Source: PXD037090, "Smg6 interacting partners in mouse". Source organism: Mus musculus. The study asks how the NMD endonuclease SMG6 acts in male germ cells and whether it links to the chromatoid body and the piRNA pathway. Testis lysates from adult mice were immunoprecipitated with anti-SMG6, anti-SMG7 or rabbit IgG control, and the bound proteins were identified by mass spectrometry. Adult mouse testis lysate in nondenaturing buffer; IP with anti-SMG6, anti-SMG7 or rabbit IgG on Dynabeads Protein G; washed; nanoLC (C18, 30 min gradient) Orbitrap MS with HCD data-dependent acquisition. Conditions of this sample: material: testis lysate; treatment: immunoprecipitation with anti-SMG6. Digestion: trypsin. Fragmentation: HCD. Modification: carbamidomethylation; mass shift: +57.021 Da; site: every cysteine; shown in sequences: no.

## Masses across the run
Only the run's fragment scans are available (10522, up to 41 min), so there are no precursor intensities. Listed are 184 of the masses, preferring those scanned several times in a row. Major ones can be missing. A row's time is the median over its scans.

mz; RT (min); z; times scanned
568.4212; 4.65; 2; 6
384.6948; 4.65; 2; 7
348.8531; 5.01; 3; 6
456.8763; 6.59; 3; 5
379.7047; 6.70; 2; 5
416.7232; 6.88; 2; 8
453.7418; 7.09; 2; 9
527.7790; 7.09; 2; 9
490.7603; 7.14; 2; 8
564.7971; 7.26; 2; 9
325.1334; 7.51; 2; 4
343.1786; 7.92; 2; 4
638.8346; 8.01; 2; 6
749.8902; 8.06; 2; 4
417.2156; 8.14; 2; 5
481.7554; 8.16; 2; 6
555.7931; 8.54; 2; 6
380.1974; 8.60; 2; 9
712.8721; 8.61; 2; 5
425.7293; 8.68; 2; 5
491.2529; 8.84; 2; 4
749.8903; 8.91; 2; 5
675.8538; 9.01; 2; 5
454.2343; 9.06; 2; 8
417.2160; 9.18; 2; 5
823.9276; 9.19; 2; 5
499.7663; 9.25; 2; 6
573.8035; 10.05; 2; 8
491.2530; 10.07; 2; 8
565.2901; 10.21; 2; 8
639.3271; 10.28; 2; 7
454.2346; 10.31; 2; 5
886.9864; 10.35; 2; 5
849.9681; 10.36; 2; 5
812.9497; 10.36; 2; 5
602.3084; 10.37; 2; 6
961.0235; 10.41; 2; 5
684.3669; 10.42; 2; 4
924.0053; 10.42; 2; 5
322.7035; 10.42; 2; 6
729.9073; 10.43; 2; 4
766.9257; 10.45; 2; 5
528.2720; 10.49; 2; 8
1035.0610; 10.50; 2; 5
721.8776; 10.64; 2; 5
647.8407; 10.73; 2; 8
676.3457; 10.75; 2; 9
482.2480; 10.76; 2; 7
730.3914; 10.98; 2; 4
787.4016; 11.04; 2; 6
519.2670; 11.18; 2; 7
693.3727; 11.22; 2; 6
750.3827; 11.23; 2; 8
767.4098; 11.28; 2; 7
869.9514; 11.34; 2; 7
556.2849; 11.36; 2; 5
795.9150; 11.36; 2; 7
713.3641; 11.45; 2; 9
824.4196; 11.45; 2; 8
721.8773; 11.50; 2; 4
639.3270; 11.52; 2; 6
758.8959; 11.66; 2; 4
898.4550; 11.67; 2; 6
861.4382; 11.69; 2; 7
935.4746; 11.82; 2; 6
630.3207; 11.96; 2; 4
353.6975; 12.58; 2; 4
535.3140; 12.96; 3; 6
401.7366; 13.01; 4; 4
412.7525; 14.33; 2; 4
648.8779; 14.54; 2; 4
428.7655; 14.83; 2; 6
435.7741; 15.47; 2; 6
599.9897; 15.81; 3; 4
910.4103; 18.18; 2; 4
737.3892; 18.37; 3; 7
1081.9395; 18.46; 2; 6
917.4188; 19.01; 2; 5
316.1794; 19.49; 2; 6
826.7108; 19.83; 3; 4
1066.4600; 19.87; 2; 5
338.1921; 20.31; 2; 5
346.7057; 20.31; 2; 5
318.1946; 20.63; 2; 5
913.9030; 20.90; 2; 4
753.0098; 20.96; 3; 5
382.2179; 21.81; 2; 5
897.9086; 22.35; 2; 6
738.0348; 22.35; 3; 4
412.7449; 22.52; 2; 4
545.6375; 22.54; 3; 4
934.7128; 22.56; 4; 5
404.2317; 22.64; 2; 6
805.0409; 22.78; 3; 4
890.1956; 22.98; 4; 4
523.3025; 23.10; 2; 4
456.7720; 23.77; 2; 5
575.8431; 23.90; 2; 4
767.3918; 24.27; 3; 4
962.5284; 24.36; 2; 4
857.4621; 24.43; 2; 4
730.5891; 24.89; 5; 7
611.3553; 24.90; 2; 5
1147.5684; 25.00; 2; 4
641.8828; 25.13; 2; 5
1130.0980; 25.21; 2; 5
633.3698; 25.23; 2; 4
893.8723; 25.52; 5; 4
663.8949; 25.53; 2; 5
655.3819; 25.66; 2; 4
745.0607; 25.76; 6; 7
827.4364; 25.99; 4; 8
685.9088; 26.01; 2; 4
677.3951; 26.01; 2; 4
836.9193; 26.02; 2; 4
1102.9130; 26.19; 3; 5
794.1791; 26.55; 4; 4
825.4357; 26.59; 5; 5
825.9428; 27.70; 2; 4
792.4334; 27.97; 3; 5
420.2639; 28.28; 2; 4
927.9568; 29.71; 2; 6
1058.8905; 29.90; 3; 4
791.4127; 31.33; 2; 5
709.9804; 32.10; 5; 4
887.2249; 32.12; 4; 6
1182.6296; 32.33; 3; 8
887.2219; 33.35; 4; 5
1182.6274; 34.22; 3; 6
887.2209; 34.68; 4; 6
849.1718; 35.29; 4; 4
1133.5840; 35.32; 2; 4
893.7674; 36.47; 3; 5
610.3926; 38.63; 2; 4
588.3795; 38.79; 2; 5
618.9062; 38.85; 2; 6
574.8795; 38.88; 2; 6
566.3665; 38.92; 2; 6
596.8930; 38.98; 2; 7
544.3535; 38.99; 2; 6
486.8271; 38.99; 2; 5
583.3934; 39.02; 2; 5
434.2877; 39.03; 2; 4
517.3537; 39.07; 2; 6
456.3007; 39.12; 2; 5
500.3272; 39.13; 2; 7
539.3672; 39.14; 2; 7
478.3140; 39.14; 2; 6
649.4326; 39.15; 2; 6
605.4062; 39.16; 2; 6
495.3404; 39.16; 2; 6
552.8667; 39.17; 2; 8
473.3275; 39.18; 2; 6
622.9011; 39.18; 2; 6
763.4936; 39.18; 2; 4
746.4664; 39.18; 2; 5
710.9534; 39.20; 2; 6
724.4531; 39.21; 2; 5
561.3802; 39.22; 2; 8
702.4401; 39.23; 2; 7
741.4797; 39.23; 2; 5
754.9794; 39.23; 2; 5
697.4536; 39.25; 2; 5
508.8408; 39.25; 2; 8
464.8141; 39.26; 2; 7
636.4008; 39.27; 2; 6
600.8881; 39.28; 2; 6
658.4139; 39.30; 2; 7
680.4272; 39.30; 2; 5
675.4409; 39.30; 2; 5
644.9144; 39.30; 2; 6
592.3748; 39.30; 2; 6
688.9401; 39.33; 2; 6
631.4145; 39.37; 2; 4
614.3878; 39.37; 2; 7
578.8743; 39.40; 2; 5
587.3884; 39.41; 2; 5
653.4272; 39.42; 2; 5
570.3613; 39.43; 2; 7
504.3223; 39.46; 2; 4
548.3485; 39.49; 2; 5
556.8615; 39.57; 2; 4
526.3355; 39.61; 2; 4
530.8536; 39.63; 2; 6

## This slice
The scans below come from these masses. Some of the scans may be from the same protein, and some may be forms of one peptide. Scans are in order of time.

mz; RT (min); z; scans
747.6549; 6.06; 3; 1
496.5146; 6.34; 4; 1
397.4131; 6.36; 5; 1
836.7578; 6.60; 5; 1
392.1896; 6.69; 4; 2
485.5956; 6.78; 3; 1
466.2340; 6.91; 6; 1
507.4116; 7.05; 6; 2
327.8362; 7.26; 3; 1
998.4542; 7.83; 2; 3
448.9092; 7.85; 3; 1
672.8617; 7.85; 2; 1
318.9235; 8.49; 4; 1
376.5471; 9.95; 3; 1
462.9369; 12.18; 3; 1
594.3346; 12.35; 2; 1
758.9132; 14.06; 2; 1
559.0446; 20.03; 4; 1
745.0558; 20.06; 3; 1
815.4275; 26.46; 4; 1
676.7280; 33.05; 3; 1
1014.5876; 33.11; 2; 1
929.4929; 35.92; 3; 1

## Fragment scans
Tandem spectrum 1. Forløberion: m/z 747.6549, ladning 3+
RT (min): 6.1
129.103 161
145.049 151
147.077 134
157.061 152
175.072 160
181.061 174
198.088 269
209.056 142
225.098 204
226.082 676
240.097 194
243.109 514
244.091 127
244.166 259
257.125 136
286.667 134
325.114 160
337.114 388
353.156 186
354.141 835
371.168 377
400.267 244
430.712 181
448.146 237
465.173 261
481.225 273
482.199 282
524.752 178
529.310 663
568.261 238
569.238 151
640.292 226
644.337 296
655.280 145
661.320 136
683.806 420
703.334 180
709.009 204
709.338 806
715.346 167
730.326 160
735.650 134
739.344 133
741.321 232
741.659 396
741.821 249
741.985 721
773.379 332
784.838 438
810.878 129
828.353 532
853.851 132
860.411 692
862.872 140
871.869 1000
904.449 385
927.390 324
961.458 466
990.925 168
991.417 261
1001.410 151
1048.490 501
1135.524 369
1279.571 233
Peptide call: QNQQSSSDSGSSSTSEDERPK (confidence 0.99)
Source protein: Serine/arginine repetitive matrix protein 1 (Srrm1, Q52KI8)
What each peak is: y17²⁺ 871.869; b3-NH3 354.141; p-NH3³⁺ 741.985; y7 860.411; b2-NH3 226.082; y4 529.310; y16²⁺ 828.353; b2 243.109; y9 1048.490; y8 961.458; y15²⁺ 784.838; y13²⁺ 683.806; b3 371.168; y10 1135.524; y6 773.379; y18-NH3²⁺ 927.390; y5 644.337; b4-NH3 482.199; y19-NH3²⁺ 991.417; y2 244.166; y14²⁺ M+1 741.821; y3 400.267; y10²⁺ 568.261; y12 1279.571; y14²⁺ 741.321; y12²⁺ 640.292; b2-H2O 225.098; b3-H2O 353.156; y7²⁺ 430.712; y9²⁺ 524.752; y19-H2O²⁺ 990.925; y1-H2O 129.103; int(SS) 175.072; int(SS-H2O) 157.061; b5-NH3 569.238; b6-H2O 655.280; y17-H2O²⁺ 862.872; int(QQ) 257.125; int(SS-CO) 147.077

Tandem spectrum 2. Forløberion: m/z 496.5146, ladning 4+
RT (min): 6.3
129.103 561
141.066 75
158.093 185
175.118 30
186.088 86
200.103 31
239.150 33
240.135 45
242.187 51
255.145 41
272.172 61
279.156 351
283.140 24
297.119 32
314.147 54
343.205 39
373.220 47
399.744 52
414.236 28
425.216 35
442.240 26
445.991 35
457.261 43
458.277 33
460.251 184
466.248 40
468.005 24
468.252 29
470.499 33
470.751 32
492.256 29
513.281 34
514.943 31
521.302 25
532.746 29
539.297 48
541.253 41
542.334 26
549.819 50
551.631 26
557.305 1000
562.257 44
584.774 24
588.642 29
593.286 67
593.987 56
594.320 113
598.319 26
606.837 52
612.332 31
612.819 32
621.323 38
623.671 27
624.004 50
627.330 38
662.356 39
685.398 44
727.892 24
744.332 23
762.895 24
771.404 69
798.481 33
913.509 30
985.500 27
Peptide call: NAQKSNQNGKDLKPSTPR (confidence 0.99)
Source protein: Nucleophosmin (Npm1, Q61937)
What each peak is: y5 557.305; y5²⁺ 279.156; a2 158.093; y4 460.251; b2 186.088; y14²⁺ 771.404; b11²⁺ 593.286; y2 272.172; b3 314.147; y11²⁺ 606.837; y7²⁺ 399.744; int(LK) 242.187; y17³⁺ M+1 624.004; y10²⁺ 549.819; y5-H2O 539.297; y3 373.220; y6 685.398; y8²⁺ 457.261; y2-NH3 255.145; y6²⁺ 343.205; y12-NH3²⁺ 662.356; b4-NH3 425.216; y7 798.481; b3-NH3 297.119; int(AQ) 200.103; y8 913.509; y1 175.118; y17⁴⁺ M+1 468.252; p-NH3⁴⁺ 492.256; int(GKDL) 414.236; y17³⁺ 623.671; b4 442.240; y11-NH3²⁺ 598.319; y9²⁺ 521.302; y17⁴⁺ 468.005; b11-NH3²⁺ 584.774; y14-NH3²⁺ 762.895; y13²⁺ 727.892

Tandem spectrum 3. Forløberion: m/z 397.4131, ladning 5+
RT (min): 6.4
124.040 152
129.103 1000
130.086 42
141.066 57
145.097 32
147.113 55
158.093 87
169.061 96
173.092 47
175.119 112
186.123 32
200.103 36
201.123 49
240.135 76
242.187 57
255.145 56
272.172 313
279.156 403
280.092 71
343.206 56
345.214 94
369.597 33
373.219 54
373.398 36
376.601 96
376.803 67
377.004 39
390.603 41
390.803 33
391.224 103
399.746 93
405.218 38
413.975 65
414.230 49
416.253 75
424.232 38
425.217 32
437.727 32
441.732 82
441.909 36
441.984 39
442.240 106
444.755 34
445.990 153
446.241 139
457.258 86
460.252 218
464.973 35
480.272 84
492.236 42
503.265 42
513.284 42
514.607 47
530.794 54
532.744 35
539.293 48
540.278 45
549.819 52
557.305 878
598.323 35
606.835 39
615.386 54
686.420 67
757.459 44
The same neutral mass as scan 2, in a different charge state and at about the same time. Shared peaks include scan 2's y4, y5, y5²⁺, y6²⁺, y7²⁺, y8²⁺, y10²⁺ and y11²⁺.
Peptide call: NAQKSNQNGKDLKPSTPR (confidence 0.99)
Source protein: Nucleophosmin (Npm1, Q61937)
What each peak is: y5 557.305; y5²⁺ 279.156; y2 272.172; y4 460.252; y1 175.119; b4 442.240; b2-NH3 169.061; y7²⁺ 399.746; a2 158.093; y8²⁺ 457.258; int(LK) 242.187; y2-NH3 255.145; y6²⁺ 343.206; y3 373.219; y10²⁺ 549.819; y5-H2O 539.293; y14³⁺ 514.607; y5-NH3 540.278; y11²⁺ 606.835; b4-H2O 424.232; int(AQ) 200.103; y11-NH3²⁺ 598.323; int(GK) 186.123; b4-NH3 425.217

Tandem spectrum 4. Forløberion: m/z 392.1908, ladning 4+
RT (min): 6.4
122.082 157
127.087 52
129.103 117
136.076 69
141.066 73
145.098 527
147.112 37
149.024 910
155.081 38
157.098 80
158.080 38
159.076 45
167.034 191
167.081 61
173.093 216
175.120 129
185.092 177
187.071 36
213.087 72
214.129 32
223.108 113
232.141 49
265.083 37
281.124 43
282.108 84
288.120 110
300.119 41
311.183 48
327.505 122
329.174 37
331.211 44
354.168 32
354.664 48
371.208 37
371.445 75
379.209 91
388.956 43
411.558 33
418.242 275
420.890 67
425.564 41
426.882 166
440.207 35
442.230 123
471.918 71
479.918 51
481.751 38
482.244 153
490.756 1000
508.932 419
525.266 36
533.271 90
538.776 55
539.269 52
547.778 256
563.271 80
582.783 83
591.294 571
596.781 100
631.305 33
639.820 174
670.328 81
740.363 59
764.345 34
Peptide call: TADPSNPGRHDSVGR (confidence 0.99)
Source protein: Spermatogenesis-associated serine-rich protein 2 (Spats2, Q8K1N4)
What each peak is: y9²⁺ 490.756; y11²⁺ 591.294; a2 145.098; y4 418.242; y10²⁺ 547.778; b2 173.093; int(PS) 185.092; y12²⁺ 639.820; y12³⁺ 426.882; y9-NH3²⁺ 482.244; y1 175.120; y8²⁺ 442.230; y9³⁺ 327.505; int(VG-CO) 129.103; b3 288.120; y5 533.271; int(DPS-H2O) 282.108; y11-NH3²⁺ 582.783; y6 670.328; int(PGRHD) 563.271; int(VG) 157.098; int(DP) 213.087; int(PS-H2O) 167.081; y10-H2O²⁺ 538.776; y10-NH3²⁺ 539.269; y2 232.141; int(PGR) 311.183; int(AD-CO) 159.076; y3 331.211; int(DPS) 300.119; y9-H2O²⁺ 481.751; b2-H2O 155.081; int(AD) 187.071; b9-NH3²⁺ 440.207; y12-NH3²⁺ 631.305; y2-H2O 214.129

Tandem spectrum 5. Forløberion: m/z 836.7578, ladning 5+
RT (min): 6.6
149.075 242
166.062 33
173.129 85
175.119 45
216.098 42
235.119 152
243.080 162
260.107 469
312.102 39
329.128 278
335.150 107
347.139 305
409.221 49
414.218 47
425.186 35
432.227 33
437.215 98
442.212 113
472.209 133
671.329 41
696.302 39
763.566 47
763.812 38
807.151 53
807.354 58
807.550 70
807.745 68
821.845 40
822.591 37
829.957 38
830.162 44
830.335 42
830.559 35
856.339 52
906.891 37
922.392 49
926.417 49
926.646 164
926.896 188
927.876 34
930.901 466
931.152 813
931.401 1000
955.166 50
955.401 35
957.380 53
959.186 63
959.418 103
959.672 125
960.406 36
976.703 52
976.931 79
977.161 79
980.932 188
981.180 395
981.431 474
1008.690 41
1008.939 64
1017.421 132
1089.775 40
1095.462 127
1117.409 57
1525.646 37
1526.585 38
Peptide call: MQSLPTTHPHPHSSSRPQSHTSNQCNQCTCSHHCR (confidence 0.90)
Source protein: Nuclear transition protein 2 (Tnp2, P11378)
What each peak is: b2 260.107; b3 347.139; b3-H2O 329.128; b2-NH3 243.080; y3 472.209; y25³⁺ 1017.421; y27³⁺ 1095.462; b4-H2O 442.212; y2 335.150; int(PTTH) 437.215; y8 1117.409; y7 957.380; y6 856.339; y1 175.119; int(PTTHPH) 671.329; y5 696.302

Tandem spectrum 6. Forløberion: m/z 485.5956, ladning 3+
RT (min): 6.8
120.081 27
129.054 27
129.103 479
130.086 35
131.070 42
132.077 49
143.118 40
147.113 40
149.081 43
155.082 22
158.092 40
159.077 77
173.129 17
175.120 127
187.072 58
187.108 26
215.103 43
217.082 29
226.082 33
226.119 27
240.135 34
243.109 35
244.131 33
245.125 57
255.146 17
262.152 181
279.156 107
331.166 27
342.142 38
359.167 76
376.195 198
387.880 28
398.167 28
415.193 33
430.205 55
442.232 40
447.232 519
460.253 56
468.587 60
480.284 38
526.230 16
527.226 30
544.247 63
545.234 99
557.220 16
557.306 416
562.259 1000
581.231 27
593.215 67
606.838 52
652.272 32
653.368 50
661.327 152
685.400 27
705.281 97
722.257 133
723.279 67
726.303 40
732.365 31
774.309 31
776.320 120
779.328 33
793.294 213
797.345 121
Against scan 3, the neutral mass is about 528.26 Da lighter. Recurring here: scan 3's y1, y4, y5, y5²⁺ and y11²⁺.
Peptide call: NQNGKDLKPSTPR (confidence 0.75)
Source protein: Nucleophosmin (Npm1, Q61937), if the peptide is right
What each peak is: y5 557.306; y1 175.120; y5²⁺ 279.156; y4 460.253; y11²⁺ 606.838; y1-NH3 158.092; b2 243.109; b2-NH3 226.082; y6 685.400; y2-NH3 255.146

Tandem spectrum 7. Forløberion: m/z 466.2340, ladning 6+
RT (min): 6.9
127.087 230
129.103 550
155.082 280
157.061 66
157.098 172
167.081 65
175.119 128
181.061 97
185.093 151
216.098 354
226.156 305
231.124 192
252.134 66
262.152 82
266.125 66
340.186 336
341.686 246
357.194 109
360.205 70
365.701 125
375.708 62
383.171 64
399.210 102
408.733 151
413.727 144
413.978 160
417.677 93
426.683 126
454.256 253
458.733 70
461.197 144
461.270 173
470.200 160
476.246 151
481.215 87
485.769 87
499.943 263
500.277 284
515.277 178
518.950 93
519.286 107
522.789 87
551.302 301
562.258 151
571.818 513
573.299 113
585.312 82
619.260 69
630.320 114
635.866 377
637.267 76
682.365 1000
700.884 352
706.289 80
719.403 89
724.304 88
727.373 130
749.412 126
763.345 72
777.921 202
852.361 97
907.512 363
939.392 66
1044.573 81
Peptide call: SQAGHAGSSSSPSPGPPMKHPKPSVHSR (confidence 0.90)
Source protein: Nuclear transition protein 2 (Tnp2, P11378)
What each peak is: y6 682.365; y8 907.512; b2 216.098; y12²⁺ 700.884; int(PK) 226.156; y15³⁺ 551.302; y13³⁺ M+1 500.277; int(PG) 155.082; y13³⁺ 499.943; y8²⁺ 454.256; y6²⁺ 341.686; int(PG-CO) 127.087; y14²⁺ 777.921; int(SP-CO) 157.098; b11-H2O²⁺ 470.200; int(SP) 185.093; y1 175.119; y13²⁺ 749.412; b10-H2O²⁺ 426.683; int(PMK) 357.194; y14³⁺ M+1 519.286; y3 399.210; b10-H2O 852.361; y14³⁺ 518.950; int(PMKHPK) 719.403; b5 481.215; y9²⁺ 522.789; y5 585.312; y2 262.152; y9 1044.573; int(PGP) 252.134; int(AGH) 266.125; b11-H2O 939.392; int(SP-H2O) 167.081; b9-H2O²⁺ 383.171

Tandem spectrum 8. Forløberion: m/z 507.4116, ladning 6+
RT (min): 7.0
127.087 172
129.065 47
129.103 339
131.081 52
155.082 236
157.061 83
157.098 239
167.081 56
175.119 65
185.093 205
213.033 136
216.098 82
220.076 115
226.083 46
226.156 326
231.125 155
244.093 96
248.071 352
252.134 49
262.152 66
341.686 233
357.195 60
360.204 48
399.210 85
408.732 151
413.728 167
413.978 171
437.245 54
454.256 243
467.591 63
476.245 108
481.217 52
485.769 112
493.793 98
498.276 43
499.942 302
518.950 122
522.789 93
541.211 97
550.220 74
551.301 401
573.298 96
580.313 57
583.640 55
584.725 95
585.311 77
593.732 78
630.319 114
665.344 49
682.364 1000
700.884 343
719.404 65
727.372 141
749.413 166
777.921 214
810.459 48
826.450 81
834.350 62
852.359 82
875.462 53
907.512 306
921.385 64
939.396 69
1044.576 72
Compared with scan 7, this peptide measures about 247.07 Da heavier. The peaks in common include that scan's y9, y9²⁺, y12²⁺, y13²⁺, y13³⁺, y14²⁺, y14³⁺ and y15³⁺.
Peptide call: SCSQAGHAGSSSSPSPGPPMKHPKPSVHSR (confidence 0.99)
Source protein: Nuclear transition protein 2 (Tnp2, P11378)
What each peak is: y6 682.364; y15³⁺ 551.301; b2 248.071; y12²⁺ 700.884; int(PK) 226.156; y8 907.512; y13³⁺ 499.942; y8²⁺ 454.256; int(SP-CO) 157.098; int(PG) 155.082; y6²⁺ 341.686; y14²⁺ 777.921; int(SP) 185.093; int(PG-CO) 127.087; y13²⁺ 749.413; y14³⁺ 518.950; a2 220.076; y9²⁺ 522.789; y3 399.210; int(SQ) 216.098; y15²⁺ 826.450; b13-H2O²⁺ 593.732; y5 585.311; b12-H2O²⁺ 550.220; y9 1044.576; y2 262.152; int(PMKHPK) 719.404; y1 175.119; y12³⁺ 467.591; int(PMK) 357.195; y16³⁺ 580.313; int(SP-H2O) 167.081; int(PGP) 252.134; y6-NH3 665.344; y7 810.459; int(AG) 129.065; y4 498.276

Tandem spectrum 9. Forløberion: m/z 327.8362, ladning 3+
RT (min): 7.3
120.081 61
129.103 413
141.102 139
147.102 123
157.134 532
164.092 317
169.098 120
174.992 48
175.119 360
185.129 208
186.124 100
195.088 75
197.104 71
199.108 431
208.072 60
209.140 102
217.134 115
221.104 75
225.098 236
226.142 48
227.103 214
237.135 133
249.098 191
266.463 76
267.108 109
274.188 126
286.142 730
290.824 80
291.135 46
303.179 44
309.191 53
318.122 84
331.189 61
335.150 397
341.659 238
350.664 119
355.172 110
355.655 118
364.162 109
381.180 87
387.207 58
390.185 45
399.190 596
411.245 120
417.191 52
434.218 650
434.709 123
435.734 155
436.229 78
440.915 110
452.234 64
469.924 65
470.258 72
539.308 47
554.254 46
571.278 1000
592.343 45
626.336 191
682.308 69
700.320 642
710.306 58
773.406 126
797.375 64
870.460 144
Peptide call: IAPEHVCR (confidence 0.99)
Source protein: Histone H2A-Bbd type 1 (H2ab1, Q9CQ70)
What each peak is: y4 571.278; y4²⁺ 286.142; y3 434.218; y5 700.320; y6²⁺ 399.190; a2 157.134; int(PE-CO) 199.108; y2 335.150; y1 175.119; y5-H2O²⁺ 341.659; int(PE) 227.103; b2 185.129; int(EH-H2O) 249.098; int(AP-CO) 141.102; int(HV) 237.135; y7²⁺ 434.709; int(AP) 169.098; y5²⁺ 350.664; int(EH) 267.108; int(PEH) 364.162; int(HV-CO) 209.140; y2-NH3 318.122; y6³⁺ 266.463; y5-H2O 682.308; y6 797.375; y3-NH3 417.191; y4-NH3 554.254; y6-H2O²⁺ 390.185

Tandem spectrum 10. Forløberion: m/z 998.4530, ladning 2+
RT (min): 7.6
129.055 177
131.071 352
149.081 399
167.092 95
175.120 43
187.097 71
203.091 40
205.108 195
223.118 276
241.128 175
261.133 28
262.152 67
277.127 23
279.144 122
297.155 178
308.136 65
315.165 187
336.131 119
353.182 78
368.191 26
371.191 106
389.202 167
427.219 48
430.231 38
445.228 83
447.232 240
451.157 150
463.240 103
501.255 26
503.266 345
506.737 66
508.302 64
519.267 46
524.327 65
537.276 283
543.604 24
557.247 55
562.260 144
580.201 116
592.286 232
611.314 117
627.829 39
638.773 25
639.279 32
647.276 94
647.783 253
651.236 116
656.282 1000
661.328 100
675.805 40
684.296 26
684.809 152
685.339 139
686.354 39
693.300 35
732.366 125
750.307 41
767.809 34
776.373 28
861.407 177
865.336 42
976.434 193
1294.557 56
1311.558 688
Peptide call: not identified

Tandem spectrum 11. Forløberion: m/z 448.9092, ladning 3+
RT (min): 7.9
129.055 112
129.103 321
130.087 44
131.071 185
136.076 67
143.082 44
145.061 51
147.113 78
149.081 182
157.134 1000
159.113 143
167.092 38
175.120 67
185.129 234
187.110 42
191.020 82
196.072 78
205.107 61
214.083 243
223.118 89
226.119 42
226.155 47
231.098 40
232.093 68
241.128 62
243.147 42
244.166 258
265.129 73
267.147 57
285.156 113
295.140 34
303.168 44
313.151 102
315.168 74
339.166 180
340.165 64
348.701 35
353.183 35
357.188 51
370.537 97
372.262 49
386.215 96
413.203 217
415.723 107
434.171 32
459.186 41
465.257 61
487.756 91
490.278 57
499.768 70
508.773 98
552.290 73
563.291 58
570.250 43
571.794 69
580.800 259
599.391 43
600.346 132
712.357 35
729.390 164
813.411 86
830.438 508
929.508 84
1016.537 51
Peptide call: ALGSSVTENNKPK (confidence 0.99)
Source protein: Transport and Golgi organization protein 1 homolog (Mia3, Q8BI84)
What each peak is: a2 157.134; y7 830.438; y1-H2O 129.103; y11²⁺ 580.800; y2 244.166; int(GSS-H2O) 214.083; b2 185.129; y6 729.390; y5 600.346; y7²⁺ 415.723; y9²⁺ 508.773; y7-NH3 813.411; y8 929.508; y1 147.113; y10²⁺ 552.290; y9-H2O²⁺ 499.768; y11-H2O²⁺ 571.794; int(GSS) 232.093; y8²⁺ 465.257; int(NNK) 357.188; int(GS) 145.061; y9 1016.537; y3 372.262; y2-H2O 226.155; y1-NH3 130.087; int(NK) 243.147; int(TENN) 459.186; int(TE) 231.098; y6-NH3 712.357

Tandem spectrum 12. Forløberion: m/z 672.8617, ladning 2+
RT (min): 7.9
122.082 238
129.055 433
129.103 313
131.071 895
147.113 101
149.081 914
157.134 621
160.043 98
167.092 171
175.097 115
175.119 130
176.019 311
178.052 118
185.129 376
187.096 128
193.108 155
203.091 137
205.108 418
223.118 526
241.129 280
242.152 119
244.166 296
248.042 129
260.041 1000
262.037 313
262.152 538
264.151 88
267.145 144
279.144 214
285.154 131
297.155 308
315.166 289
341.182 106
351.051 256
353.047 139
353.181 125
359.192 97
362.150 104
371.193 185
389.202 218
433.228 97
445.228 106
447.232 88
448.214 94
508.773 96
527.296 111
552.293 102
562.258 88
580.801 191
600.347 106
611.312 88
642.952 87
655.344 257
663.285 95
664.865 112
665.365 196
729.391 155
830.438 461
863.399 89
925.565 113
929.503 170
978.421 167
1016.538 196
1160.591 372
Same neutral mass as scan 11, at another charge and at about the same time. The peaks in common include that scan's y5, y6, y7, y8, y9, y9²⁺, y10²⁺ and y11²⁺.
Peptide call: ALGSSVTENNKPK (confidence 0.99)
Source protein: Transport and Golgi organization protein 1 homolog (Mia3, Q8BI84)
What each peak is: a2 157.134; y7 830.438; b2 185.129; y11 1160.591; y1-H2O 129.103; y2 244.166; y9 1016.538; y11²⁺ 580.801; y8 929.503; y6 729.391; b3 242.152; y5 600.347; y10²⁺ 552.293; y1 147.113; y9²⁺ 508.773

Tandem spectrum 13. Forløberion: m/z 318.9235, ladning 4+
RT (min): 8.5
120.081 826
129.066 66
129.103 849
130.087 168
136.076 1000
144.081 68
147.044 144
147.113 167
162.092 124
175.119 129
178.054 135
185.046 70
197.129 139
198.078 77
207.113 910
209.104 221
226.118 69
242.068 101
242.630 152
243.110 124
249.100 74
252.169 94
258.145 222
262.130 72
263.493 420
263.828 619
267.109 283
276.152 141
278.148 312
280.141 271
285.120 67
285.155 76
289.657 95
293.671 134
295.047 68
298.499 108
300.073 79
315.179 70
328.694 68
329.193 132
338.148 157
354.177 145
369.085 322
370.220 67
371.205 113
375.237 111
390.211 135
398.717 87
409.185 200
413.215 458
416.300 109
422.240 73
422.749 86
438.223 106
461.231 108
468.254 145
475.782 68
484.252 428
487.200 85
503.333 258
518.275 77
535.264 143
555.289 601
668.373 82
Peptide call: SFKNQIAAHEK (confidence 0.99)
Source protein: Transport and Golgi organization protein 1 homolog (Mia3, Q8BI84)
What each peak is: y3²⁺ 207.113; y1-H2O 129.103; Imm-F 120.081; y5 555.289; y3 413.215; y4 484.252; y5²⁺ 278.148; int(AAH) 280.141; y2-H2O 258.145; int(AAHE) 409.185; y1-NH3 130.087; y1 147.113; int(AHE) 338.148; y4²⁺ 242.630; y2 276.152; y7-NH3²⁺ 390.211; int(KNQ) 371.205; y7²⁺ 398.717; y6 668.373; int(FKNQ) 518.275

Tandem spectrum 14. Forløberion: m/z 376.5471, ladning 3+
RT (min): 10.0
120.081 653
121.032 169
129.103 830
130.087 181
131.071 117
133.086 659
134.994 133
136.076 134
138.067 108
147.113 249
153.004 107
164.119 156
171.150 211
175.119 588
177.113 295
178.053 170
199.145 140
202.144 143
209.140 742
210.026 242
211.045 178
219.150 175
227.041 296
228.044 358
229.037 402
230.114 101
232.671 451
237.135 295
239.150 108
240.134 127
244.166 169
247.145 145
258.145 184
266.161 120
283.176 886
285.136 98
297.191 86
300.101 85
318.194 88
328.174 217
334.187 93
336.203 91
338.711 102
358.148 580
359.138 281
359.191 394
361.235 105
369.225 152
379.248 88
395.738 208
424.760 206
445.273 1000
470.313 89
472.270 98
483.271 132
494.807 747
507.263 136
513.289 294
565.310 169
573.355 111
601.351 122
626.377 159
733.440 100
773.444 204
Peptide call: HKLLEMTQK (confidence 0.90)
Source protein: Transport and Golgi organization protein 1 homolog (Mia3, Q8BI84)
What each peak is: y1-H2O 129.103; y3-NH3 359.191; y1 147.113; y2-NH3 258.145; y1-NH3 130.087; y4 507.263; b2 266.161; b3-H2O 361.235; b3 379.248

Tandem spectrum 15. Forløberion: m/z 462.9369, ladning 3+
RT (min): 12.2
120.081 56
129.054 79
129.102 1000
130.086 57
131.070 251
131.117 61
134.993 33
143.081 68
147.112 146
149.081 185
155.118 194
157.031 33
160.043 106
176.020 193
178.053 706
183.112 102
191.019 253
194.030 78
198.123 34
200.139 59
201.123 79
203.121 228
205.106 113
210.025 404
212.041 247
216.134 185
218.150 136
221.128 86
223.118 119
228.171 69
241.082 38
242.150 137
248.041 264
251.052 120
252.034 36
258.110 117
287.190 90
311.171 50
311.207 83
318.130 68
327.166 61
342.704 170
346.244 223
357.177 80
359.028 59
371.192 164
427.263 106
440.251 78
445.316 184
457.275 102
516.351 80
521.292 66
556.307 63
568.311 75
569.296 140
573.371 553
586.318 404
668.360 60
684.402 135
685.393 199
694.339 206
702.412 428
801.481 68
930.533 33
Peptide call: SKLQEVEGAVKAK (confidence 0.99)
Source protein: Myosin-11 (Myh11, O08638)
What each peak is: y1-H2O 129.102; y6 573.371; y7 702.412; b5 586.318; y3 346.244; b6 685.393; b2 216.134; y4 445.316; y7-H2O²⁺ 342.704; int(LQE) 371.192; y1 147.112; b5-NH3 569.296; y2 218.150; y7-H2O 684.402; int(EGA) 258.110; b4 457.275; y6²⁺ 287.190; b3-H2O 311.207; int(QEV) 357.177; y5 516.351; y2-NH3 201.123; b4-NH3 440.251; b5-H2O 568.311; y8 801.481; b6-NH3 668.360; y2-H2O 200.139; y1-NH3 130.086; b2-H2O 198.123; y9 930.533

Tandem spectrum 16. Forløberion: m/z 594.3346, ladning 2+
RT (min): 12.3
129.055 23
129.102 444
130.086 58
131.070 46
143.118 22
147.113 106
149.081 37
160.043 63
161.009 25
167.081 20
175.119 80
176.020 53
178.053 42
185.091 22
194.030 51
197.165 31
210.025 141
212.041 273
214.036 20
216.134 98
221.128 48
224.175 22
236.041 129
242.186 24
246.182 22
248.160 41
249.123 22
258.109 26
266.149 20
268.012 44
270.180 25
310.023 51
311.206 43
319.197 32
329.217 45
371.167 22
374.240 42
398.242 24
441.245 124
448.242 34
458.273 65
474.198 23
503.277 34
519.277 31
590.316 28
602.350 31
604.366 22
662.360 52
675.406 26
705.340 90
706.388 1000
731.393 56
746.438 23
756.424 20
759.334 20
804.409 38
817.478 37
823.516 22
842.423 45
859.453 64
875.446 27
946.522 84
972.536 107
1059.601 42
Against scan 15, the neutral mass is about 199.13 Da lighter. Recurring here: scan 15's b2 and y1. Shifted by that mass: that scan's y4 to 246.182 (y2 here), y6 to 374.240 (y4 here), y7 to 503.277 (y5 here), y8 to 602.350 (y6 here), y9 to 731.393 (y7 here).
Peptide call: SKLQEVEGAVK (confidence 0.99)
Source protein: Myosin-11 (Myh11, O08638)
What each peak is: y1-H2O 129.102; y9 972.536; y1 147.113; b2 216.134; y8 859.453; y1-NH3 130.086; y7 731.393; y8-NH3 842.423; b3 329.217; b3-H2O 311.206; y4 374.240; y5 503.277; y6 602.350; y2 246.182
Probably mixed in: KLEAAATALATK (2+), giving b2 242.186; y2 248.160; y3 319.197; y6 604.366; y7 675.406; y8 746.438; b8 756.424; y9 817.478; y10 946.522; y11 1059.601

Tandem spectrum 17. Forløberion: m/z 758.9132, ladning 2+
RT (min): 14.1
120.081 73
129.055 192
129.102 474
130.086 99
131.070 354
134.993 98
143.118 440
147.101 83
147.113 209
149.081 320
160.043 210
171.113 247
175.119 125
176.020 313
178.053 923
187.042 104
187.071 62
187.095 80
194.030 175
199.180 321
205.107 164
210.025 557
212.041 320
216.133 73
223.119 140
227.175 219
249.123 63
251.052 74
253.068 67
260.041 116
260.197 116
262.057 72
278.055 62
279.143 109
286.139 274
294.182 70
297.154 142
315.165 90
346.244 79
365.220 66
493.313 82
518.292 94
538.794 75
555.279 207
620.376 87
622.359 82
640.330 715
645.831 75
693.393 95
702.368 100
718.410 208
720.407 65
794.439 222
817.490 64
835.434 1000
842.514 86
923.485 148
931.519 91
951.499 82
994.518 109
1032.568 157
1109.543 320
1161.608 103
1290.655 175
Peptide call: ILEETNVSLGDKAK (confidence 0.99)
Source protein: Transport and Golgi organization protein 1 homolog (Mia3, Q8BI84)
What each peak is: y1-H2O 129.102; a2 199.180; b2 227.175; y1 147.113; y7 718.410; y12 1290.655; y10 1032.568; y11 1161.608; y13²⁺ 702.368; y1-NH3 130.086; y5 518.292; y9 931.519; y3 346.244; y12²⁺ 645.831

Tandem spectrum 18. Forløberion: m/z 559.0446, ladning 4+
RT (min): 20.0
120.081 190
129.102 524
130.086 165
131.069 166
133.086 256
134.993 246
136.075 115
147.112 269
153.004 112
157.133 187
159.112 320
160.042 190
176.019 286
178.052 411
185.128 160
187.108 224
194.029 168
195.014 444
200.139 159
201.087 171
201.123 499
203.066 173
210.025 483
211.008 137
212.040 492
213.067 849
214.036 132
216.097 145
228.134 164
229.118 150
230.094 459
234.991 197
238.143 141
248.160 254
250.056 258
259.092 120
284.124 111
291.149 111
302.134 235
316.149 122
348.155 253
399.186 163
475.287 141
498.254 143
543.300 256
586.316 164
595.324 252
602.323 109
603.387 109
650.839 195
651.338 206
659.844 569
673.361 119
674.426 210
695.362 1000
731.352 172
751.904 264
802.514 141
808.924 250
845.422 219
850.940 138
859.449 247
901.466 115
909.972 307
Peptide call: VSDLTTNLAEEEEKAKNLTK (confidence 0.99)
Source protein: Myosin-11 (Myh11, O08638)
What each peak is: y12²⁺ 695.362; y11²⁺ 659.844; y1-H2O 129.102; int(DL-CO) 201.123; a2 159.112; y16²⁺ 909.972; y1 147.112; y13²⁺ 751.904; y2 248.160; y10²⁺ 595.324; y14²⁺ 808.924; y15²⁺ 859.449; b3 302.134; b2 187.108; y6 674.426; y11-NH3²⁺ 651.338; y11-H2O²⁺ 650.839; int(LA-CO) 157.133; int(SD) 203.066; b7 731.352; int(AE) 201.087; y1-NH3 130.086; y10-H2O²⁺ 586.316; int(NL) 228.134; int(LA) 185.128; int(KA) 200.139; int(DL) 229.118; int(TN) 216.097; b5-H2O 498.254; y4 475.287; y4²⁺ 238.143; y7 802.514; y15-NH3²⁺ 850.940; int(SDL) 316.149; int(EE) 259.092; y16-NH3²⁺ 901.466; b3-H2O 284.124; y5 603.387

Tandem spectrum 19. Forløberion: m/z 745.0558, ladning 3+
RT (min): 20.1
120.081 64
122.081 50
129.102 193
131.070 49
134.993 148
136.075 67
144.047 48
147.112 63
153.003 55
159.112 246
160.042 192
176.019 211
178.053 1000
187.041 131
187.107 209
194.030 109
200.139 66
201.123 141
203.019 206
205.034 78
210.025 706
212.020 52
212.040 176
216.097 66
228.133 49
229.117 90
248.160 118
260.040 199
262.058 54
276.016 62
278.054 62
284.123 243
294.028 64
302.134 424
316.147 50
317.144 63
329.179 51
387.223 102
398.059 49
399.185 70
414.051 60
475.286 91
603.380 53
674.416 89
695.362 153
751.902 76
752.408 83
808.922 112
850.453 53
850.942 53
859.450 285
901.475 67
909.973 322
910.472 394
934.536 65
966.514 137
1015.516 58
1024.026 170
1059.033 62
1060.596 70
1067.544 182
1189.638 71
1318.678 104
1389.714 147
The same neutral mass as scan 18, at another charge and at about the same time. Recurring here: that scan's y4, y5, y6, y12²⁺, y13²⁺, y14²⁺, y15²⁺ and y16²⁺.
Peptide call: VSDLTTNLAEEEEKAKNLTK (confidence 0.99)
Source protein: Myosin-11 (Myh11, O08638)
What each peak is: b3 302.134; y16²⁺ M+1 910.472; y16²⁺ 909.973; y15²⁺ 859.450; a2 159.112; b3-H2O 284.123; b2 187.107; y1-H2O 129.102; y19²⁺ 1067.544; y18²⁺ 1024.026; y12²⁺ 695.362; y12 1389.714; int(DL-CO) 201.123; y17²⁺ 966.514; y2 248.160; y14²⁺ 808.922; y11 1318.678; y4 475.286; int(DL) 229.117; y6 674.416; y13²⁺ M+1 752.408; y13²⁺ 751.902; y10 1189.638; y9 1060.596; int(KA) 200.139; int(TN) 216.097; int(TTN) 317.144; y1 147.112; y19-NH3²⁺ 1059.033; y18-NH3²⁺ 1015.516; y15-NH3²⁺ 850.942; y5 603.380; int(TNL) 329.179; int(SDL) 316.147; int(NL) 228.133

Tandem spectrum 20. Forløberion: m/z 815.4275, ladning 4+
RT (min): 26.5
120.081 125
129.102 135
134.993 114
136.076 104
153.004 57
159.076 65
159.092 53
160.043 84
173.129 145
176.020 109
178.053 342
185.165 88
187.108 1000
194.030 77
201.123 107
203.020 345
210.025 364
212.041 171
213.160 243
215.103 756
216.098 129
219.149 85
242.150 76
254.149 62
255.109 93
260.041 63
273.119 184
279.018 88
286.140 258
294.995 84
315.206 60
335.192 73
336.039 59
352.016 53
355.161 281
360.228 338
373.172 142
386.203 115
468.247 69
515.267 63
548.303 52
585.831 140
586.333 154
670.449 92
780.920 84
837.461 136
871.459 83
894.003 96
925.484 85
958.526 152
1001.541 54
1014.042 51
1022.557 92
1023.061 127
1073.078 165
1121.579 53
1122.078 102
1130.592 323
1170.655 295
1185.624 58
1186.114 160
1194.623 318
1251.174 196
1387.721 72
Peptide call: DVASLGSQLQDTQELLQEETRQKLNVSTK (confidence 0.99)
Source protein: Myosin-11 (Myh11, O08638)
What each peak is: a2 187.108; b2 215.103; y19²⁺ 1130.592; y20²⁺ 1194.623; b4-H2O 355.161; b3 286.140; y21²⁺ 1251.174; int(GSQ) 273.119; y18²⁺ 1073.078; y20-NH3²⁺ 1186.114; y16²⁺ 958.526; int(SL-CO) 173.129; b4 373.172; y14²⁺ 837.461; y1-H2O 129.102; int(SQ) 216.098; y17²⁺ M+1 1023.061; int(LGSQ) 386.203; int(SL) 201.123; y19-NH3²⁺ 1122.078; y15²⁺ 894.003; int(GSQ-H2O) 255.109; y17²⁺ 1022.557; y13²⁺ 780.920; b9 871.459; int(QL) 242.150; y3 335.192; b5-H2O 468.247; int(AS) 159.076; y20-H2O²⁺ 1185.624; y19-H2O²⁺ 1121.579; y5 548.303; y17-NH3²⁺ 1014.042

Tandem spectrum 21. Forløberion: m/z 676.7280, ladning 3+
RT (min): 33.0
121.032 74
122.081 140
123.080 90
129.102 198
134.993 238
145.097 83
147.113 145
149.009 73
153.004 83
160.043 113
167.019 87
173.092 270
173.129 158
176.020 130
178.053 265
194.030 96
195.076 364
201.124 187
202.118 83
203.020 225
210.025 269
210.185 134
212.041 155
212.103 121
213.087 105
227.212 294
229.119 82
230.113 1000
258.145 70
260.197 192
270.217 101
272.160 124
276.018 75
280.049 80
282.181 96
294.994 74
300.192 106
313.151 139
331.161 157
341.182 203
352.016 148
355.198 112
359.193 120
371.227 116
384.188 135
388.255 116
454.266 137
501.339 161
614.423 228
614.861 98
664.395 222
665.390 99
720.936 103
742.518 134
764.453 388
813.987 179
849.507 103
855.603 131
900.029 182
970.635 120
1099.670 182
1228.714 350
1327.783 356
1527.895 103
Peptide call: TQTAVSIVEEDLKLLQLK (confidence 0.99)
Source protein: Transport and Golgi organization protein 1 homolog (Mia3, Q8BI84)
What each peak is: b2 230.113; y13²⁺ 764.453; y11 1327.783; y10 1228.714; int(TA) 173.092; y5 614.423; y11²⁺ 664.395; y1-H2O 129.102; y2 260.197; int(SI) 201.124; y16²⁺ 900.029; y9 1099.670; y14²⁺ 813.987; y4 501.339; int(SI-CO) 173.129; b3 331.161; y1 147.113; b3-H2O 313.151; b4-H2O 384.188; y6 742.518; y7 855.603; int(TAV) 272.160; b2-H2O 212.103; y8 970.635; int(TAVS) 359.193; y3-NH3 371.227; y3 388.255; int(VSI) 300.192; b2-NH3 213.087; y13 1527.895; y12²⁺ 720.936; y15²⁺ 849.507; y10²⁺ 614.861; int(VSI-H2O) 282.181; a2 202.118; int(TA-CO) 145.097; int(VE) 229.119; int(AVS) 258.145

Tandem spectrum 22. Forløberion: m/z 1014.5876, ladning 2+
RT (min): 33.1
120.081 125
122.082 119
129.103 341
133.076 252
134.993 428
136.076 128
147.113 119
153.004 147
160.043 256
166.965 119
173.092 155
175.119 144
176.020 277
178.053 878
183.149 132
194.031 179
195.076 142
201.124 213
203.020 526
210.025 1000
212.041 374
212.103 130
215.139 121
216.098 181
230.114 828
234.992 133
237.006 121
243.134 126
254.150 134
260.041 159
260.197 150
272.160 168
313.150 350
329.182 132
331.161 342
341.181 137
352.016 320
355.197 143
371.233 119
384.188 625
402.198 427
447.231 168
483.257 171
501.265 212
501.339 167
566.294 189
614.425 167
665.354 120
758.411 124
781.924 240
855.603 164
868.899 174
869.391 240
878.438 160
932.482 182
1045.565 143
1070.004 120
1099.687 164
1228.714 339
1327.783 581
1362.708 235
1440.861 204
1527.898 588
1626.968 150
Same neutral mass as scan 21, at another charge and at about the same time. Shared peaks include that scan's y1, y2, y4, y5, y7, y10, y11 and y13.
Peptide call: TQTAVSIVEEDLKLLQLK (confidence 0.99)
Source protein: Transport and Golgi organization protein 1 homolog (Mia3, Q8BI84)
What each peak is: b2 230.114; b4-H2O 384.188; y13 1527.898; y11 1327.783; b4 402.198; b3-H2O 313.150; b3 331.161; y1-H2O 129.103; y10 1228.714; b5 501.265; y12 1440.861; b5-H2O 483.257; int(TAV) 272.160; y5 614.425; y4 501.339; y7 855.603; y14 1626.968; y2 260.197; int(TAV-H2O) 254.150; b2-H2O 212.103; y3-NH3 371.233; y1 147.113

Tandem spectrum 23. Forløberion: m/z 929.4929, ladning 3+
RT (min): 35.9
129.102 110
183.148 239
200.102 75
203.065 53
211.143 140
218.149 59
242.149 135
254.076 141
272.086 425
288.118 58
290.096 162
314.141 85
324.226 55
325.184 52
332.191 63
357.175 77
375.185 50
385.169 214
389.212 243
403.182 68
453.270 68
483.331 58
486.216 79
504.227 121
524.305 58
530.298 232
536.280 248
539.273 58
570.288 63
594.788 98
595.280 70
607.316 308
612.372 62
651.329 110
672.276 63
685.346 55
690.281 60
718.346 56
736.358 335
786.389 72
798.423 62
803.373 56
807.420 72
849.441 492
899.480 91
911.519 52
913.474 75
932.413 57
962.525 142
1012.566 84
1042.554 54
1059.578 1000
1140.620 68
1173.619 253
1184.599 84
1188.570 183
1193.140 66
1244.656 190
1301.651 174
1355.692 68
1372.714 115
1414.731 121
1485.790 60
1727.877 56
Peptide call: DSSITGELEKQLLQANPILEAFGNAK (confidence 0.99)
Source protein: Myosin-11 (Myh11, O08638)
What each peak is: y10 1059.578; y8 849.441; b3-H2O 272.086; y7 736.358; y6 607.316; y11 1173.619; y5 536.280; y4 389.212; int(PI-CO) 183.148; b4-H2O 385.169; y12 1244.656; b11 1188.570; b12 1301.651; b3 290.096; y9 962.525; int(PI) 211.143; int(QL) 242.149; b13 1414.731; b5 504.227; y13 1372.714; y1-H2O 129.102; b12²⁺ 651.329; b11²⁺ 594.788; b5-H2O 486.216; int(QA) 200.102; b15²⁺ 807.420; int(PILE) 453.270; b4 403.182; y13-NH3 1355.692; b7-H2O 672.276; y3 332.191; y14 1485.790; y2 218.149; int(PILEA) 524.305; int(TGE) 288.118; b9 932.413; y7-H2O 718.346; b16 1727.877; b8 803.373; int(PIL) 324.226; y10-NH3 1042.554; b2 203.065; int(NPI) 325.184; a4 375.185

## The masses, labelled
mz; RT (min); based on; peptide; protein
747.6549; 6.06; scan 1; QNQQSSSDSGSSSTSEDERPK; Srrm1
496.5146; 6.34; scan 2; NAQKSNQNGKDLKPSTPR; Npm1
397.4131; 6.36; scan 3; NAQKSNQNGKDLKPSTPR; Npm1
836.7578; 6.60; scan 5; MQSLPTTHPHPHSSSRPQSHTSNQCNQCTCSHHCR; Tnp2
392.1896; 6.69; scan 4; TADPSNPGRHDSVGR; Spats2
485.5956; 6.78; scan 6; NQNGKDLKPSTPR (uncertain); Npm1, if the peptide is right
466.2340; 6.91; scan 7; SQAGHAGSSSSPSPGPPMKHPKPSVHSR; Tnp2
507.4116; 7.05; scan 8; SCSQAGHAGSSSSPSPGPPMKHPKPSVHSR; Tnp2
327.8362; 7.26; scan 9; IAPEHVCR; H2ab1
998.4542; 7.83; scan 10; unknown; -
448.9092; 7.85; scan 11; ALGSSVTENNKPK; Mia3
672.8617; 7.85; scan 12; ALGSSVTENNKPK; Mia3
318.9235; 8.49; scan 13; SFKNQIAAHEK; Mia3
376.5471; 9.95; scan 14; HKLLEMTQK; Mia3
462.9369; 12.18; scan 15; SKLQEVEGAVKAK; Myh11
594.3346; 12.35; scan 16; SKLQEVEGAVK; Myh11
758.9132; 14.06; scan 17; ILEETNVSLGDKAK; Mia3
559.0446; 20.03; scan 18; VSDLTTNLAEEEEKAKNLTK; Myh11
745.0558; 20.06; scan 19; VSDLTTNLAEEEEKAKNLTK; Myh11
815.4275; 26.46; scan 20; DVASLGSQLQDTQELLQEETRQKLNVSTK; Myh11
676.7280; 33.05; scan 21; TQTAVSIVEEDLKLLQLK; Mia3
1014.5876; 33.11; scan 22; TQTAVSIVEEDLKLLQLK; Mia3
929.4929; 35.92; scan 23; DSSITGELEKQLLQANPILEAFGNAK; Myh11

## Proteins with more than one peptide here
- Scans 5, 7 and 8: 3 peptides of Nuclear transition protein 2 (Tnp2, P11378). These scans cover residues 5-69 of its 117 residues.
- Scans 11, 12, 13, 14, 17, 21 and 22: 5 peptides of Transport and Golgi organization protein 1 homolog (Mia3, Q8BI84). These scans cover residues 546-558, 1298-1311, 1487-1504, 1613-1623 and 1651-1659 of its 1930 residues.
- Scans 15, 16, 18, 19, 20 and 23: 5 peptides of Myosin-11 (Myh11, O08638). These scans cover residues 207-232, 1008-1027, 1309-1337 and 1799-1811 of its 1972 residues.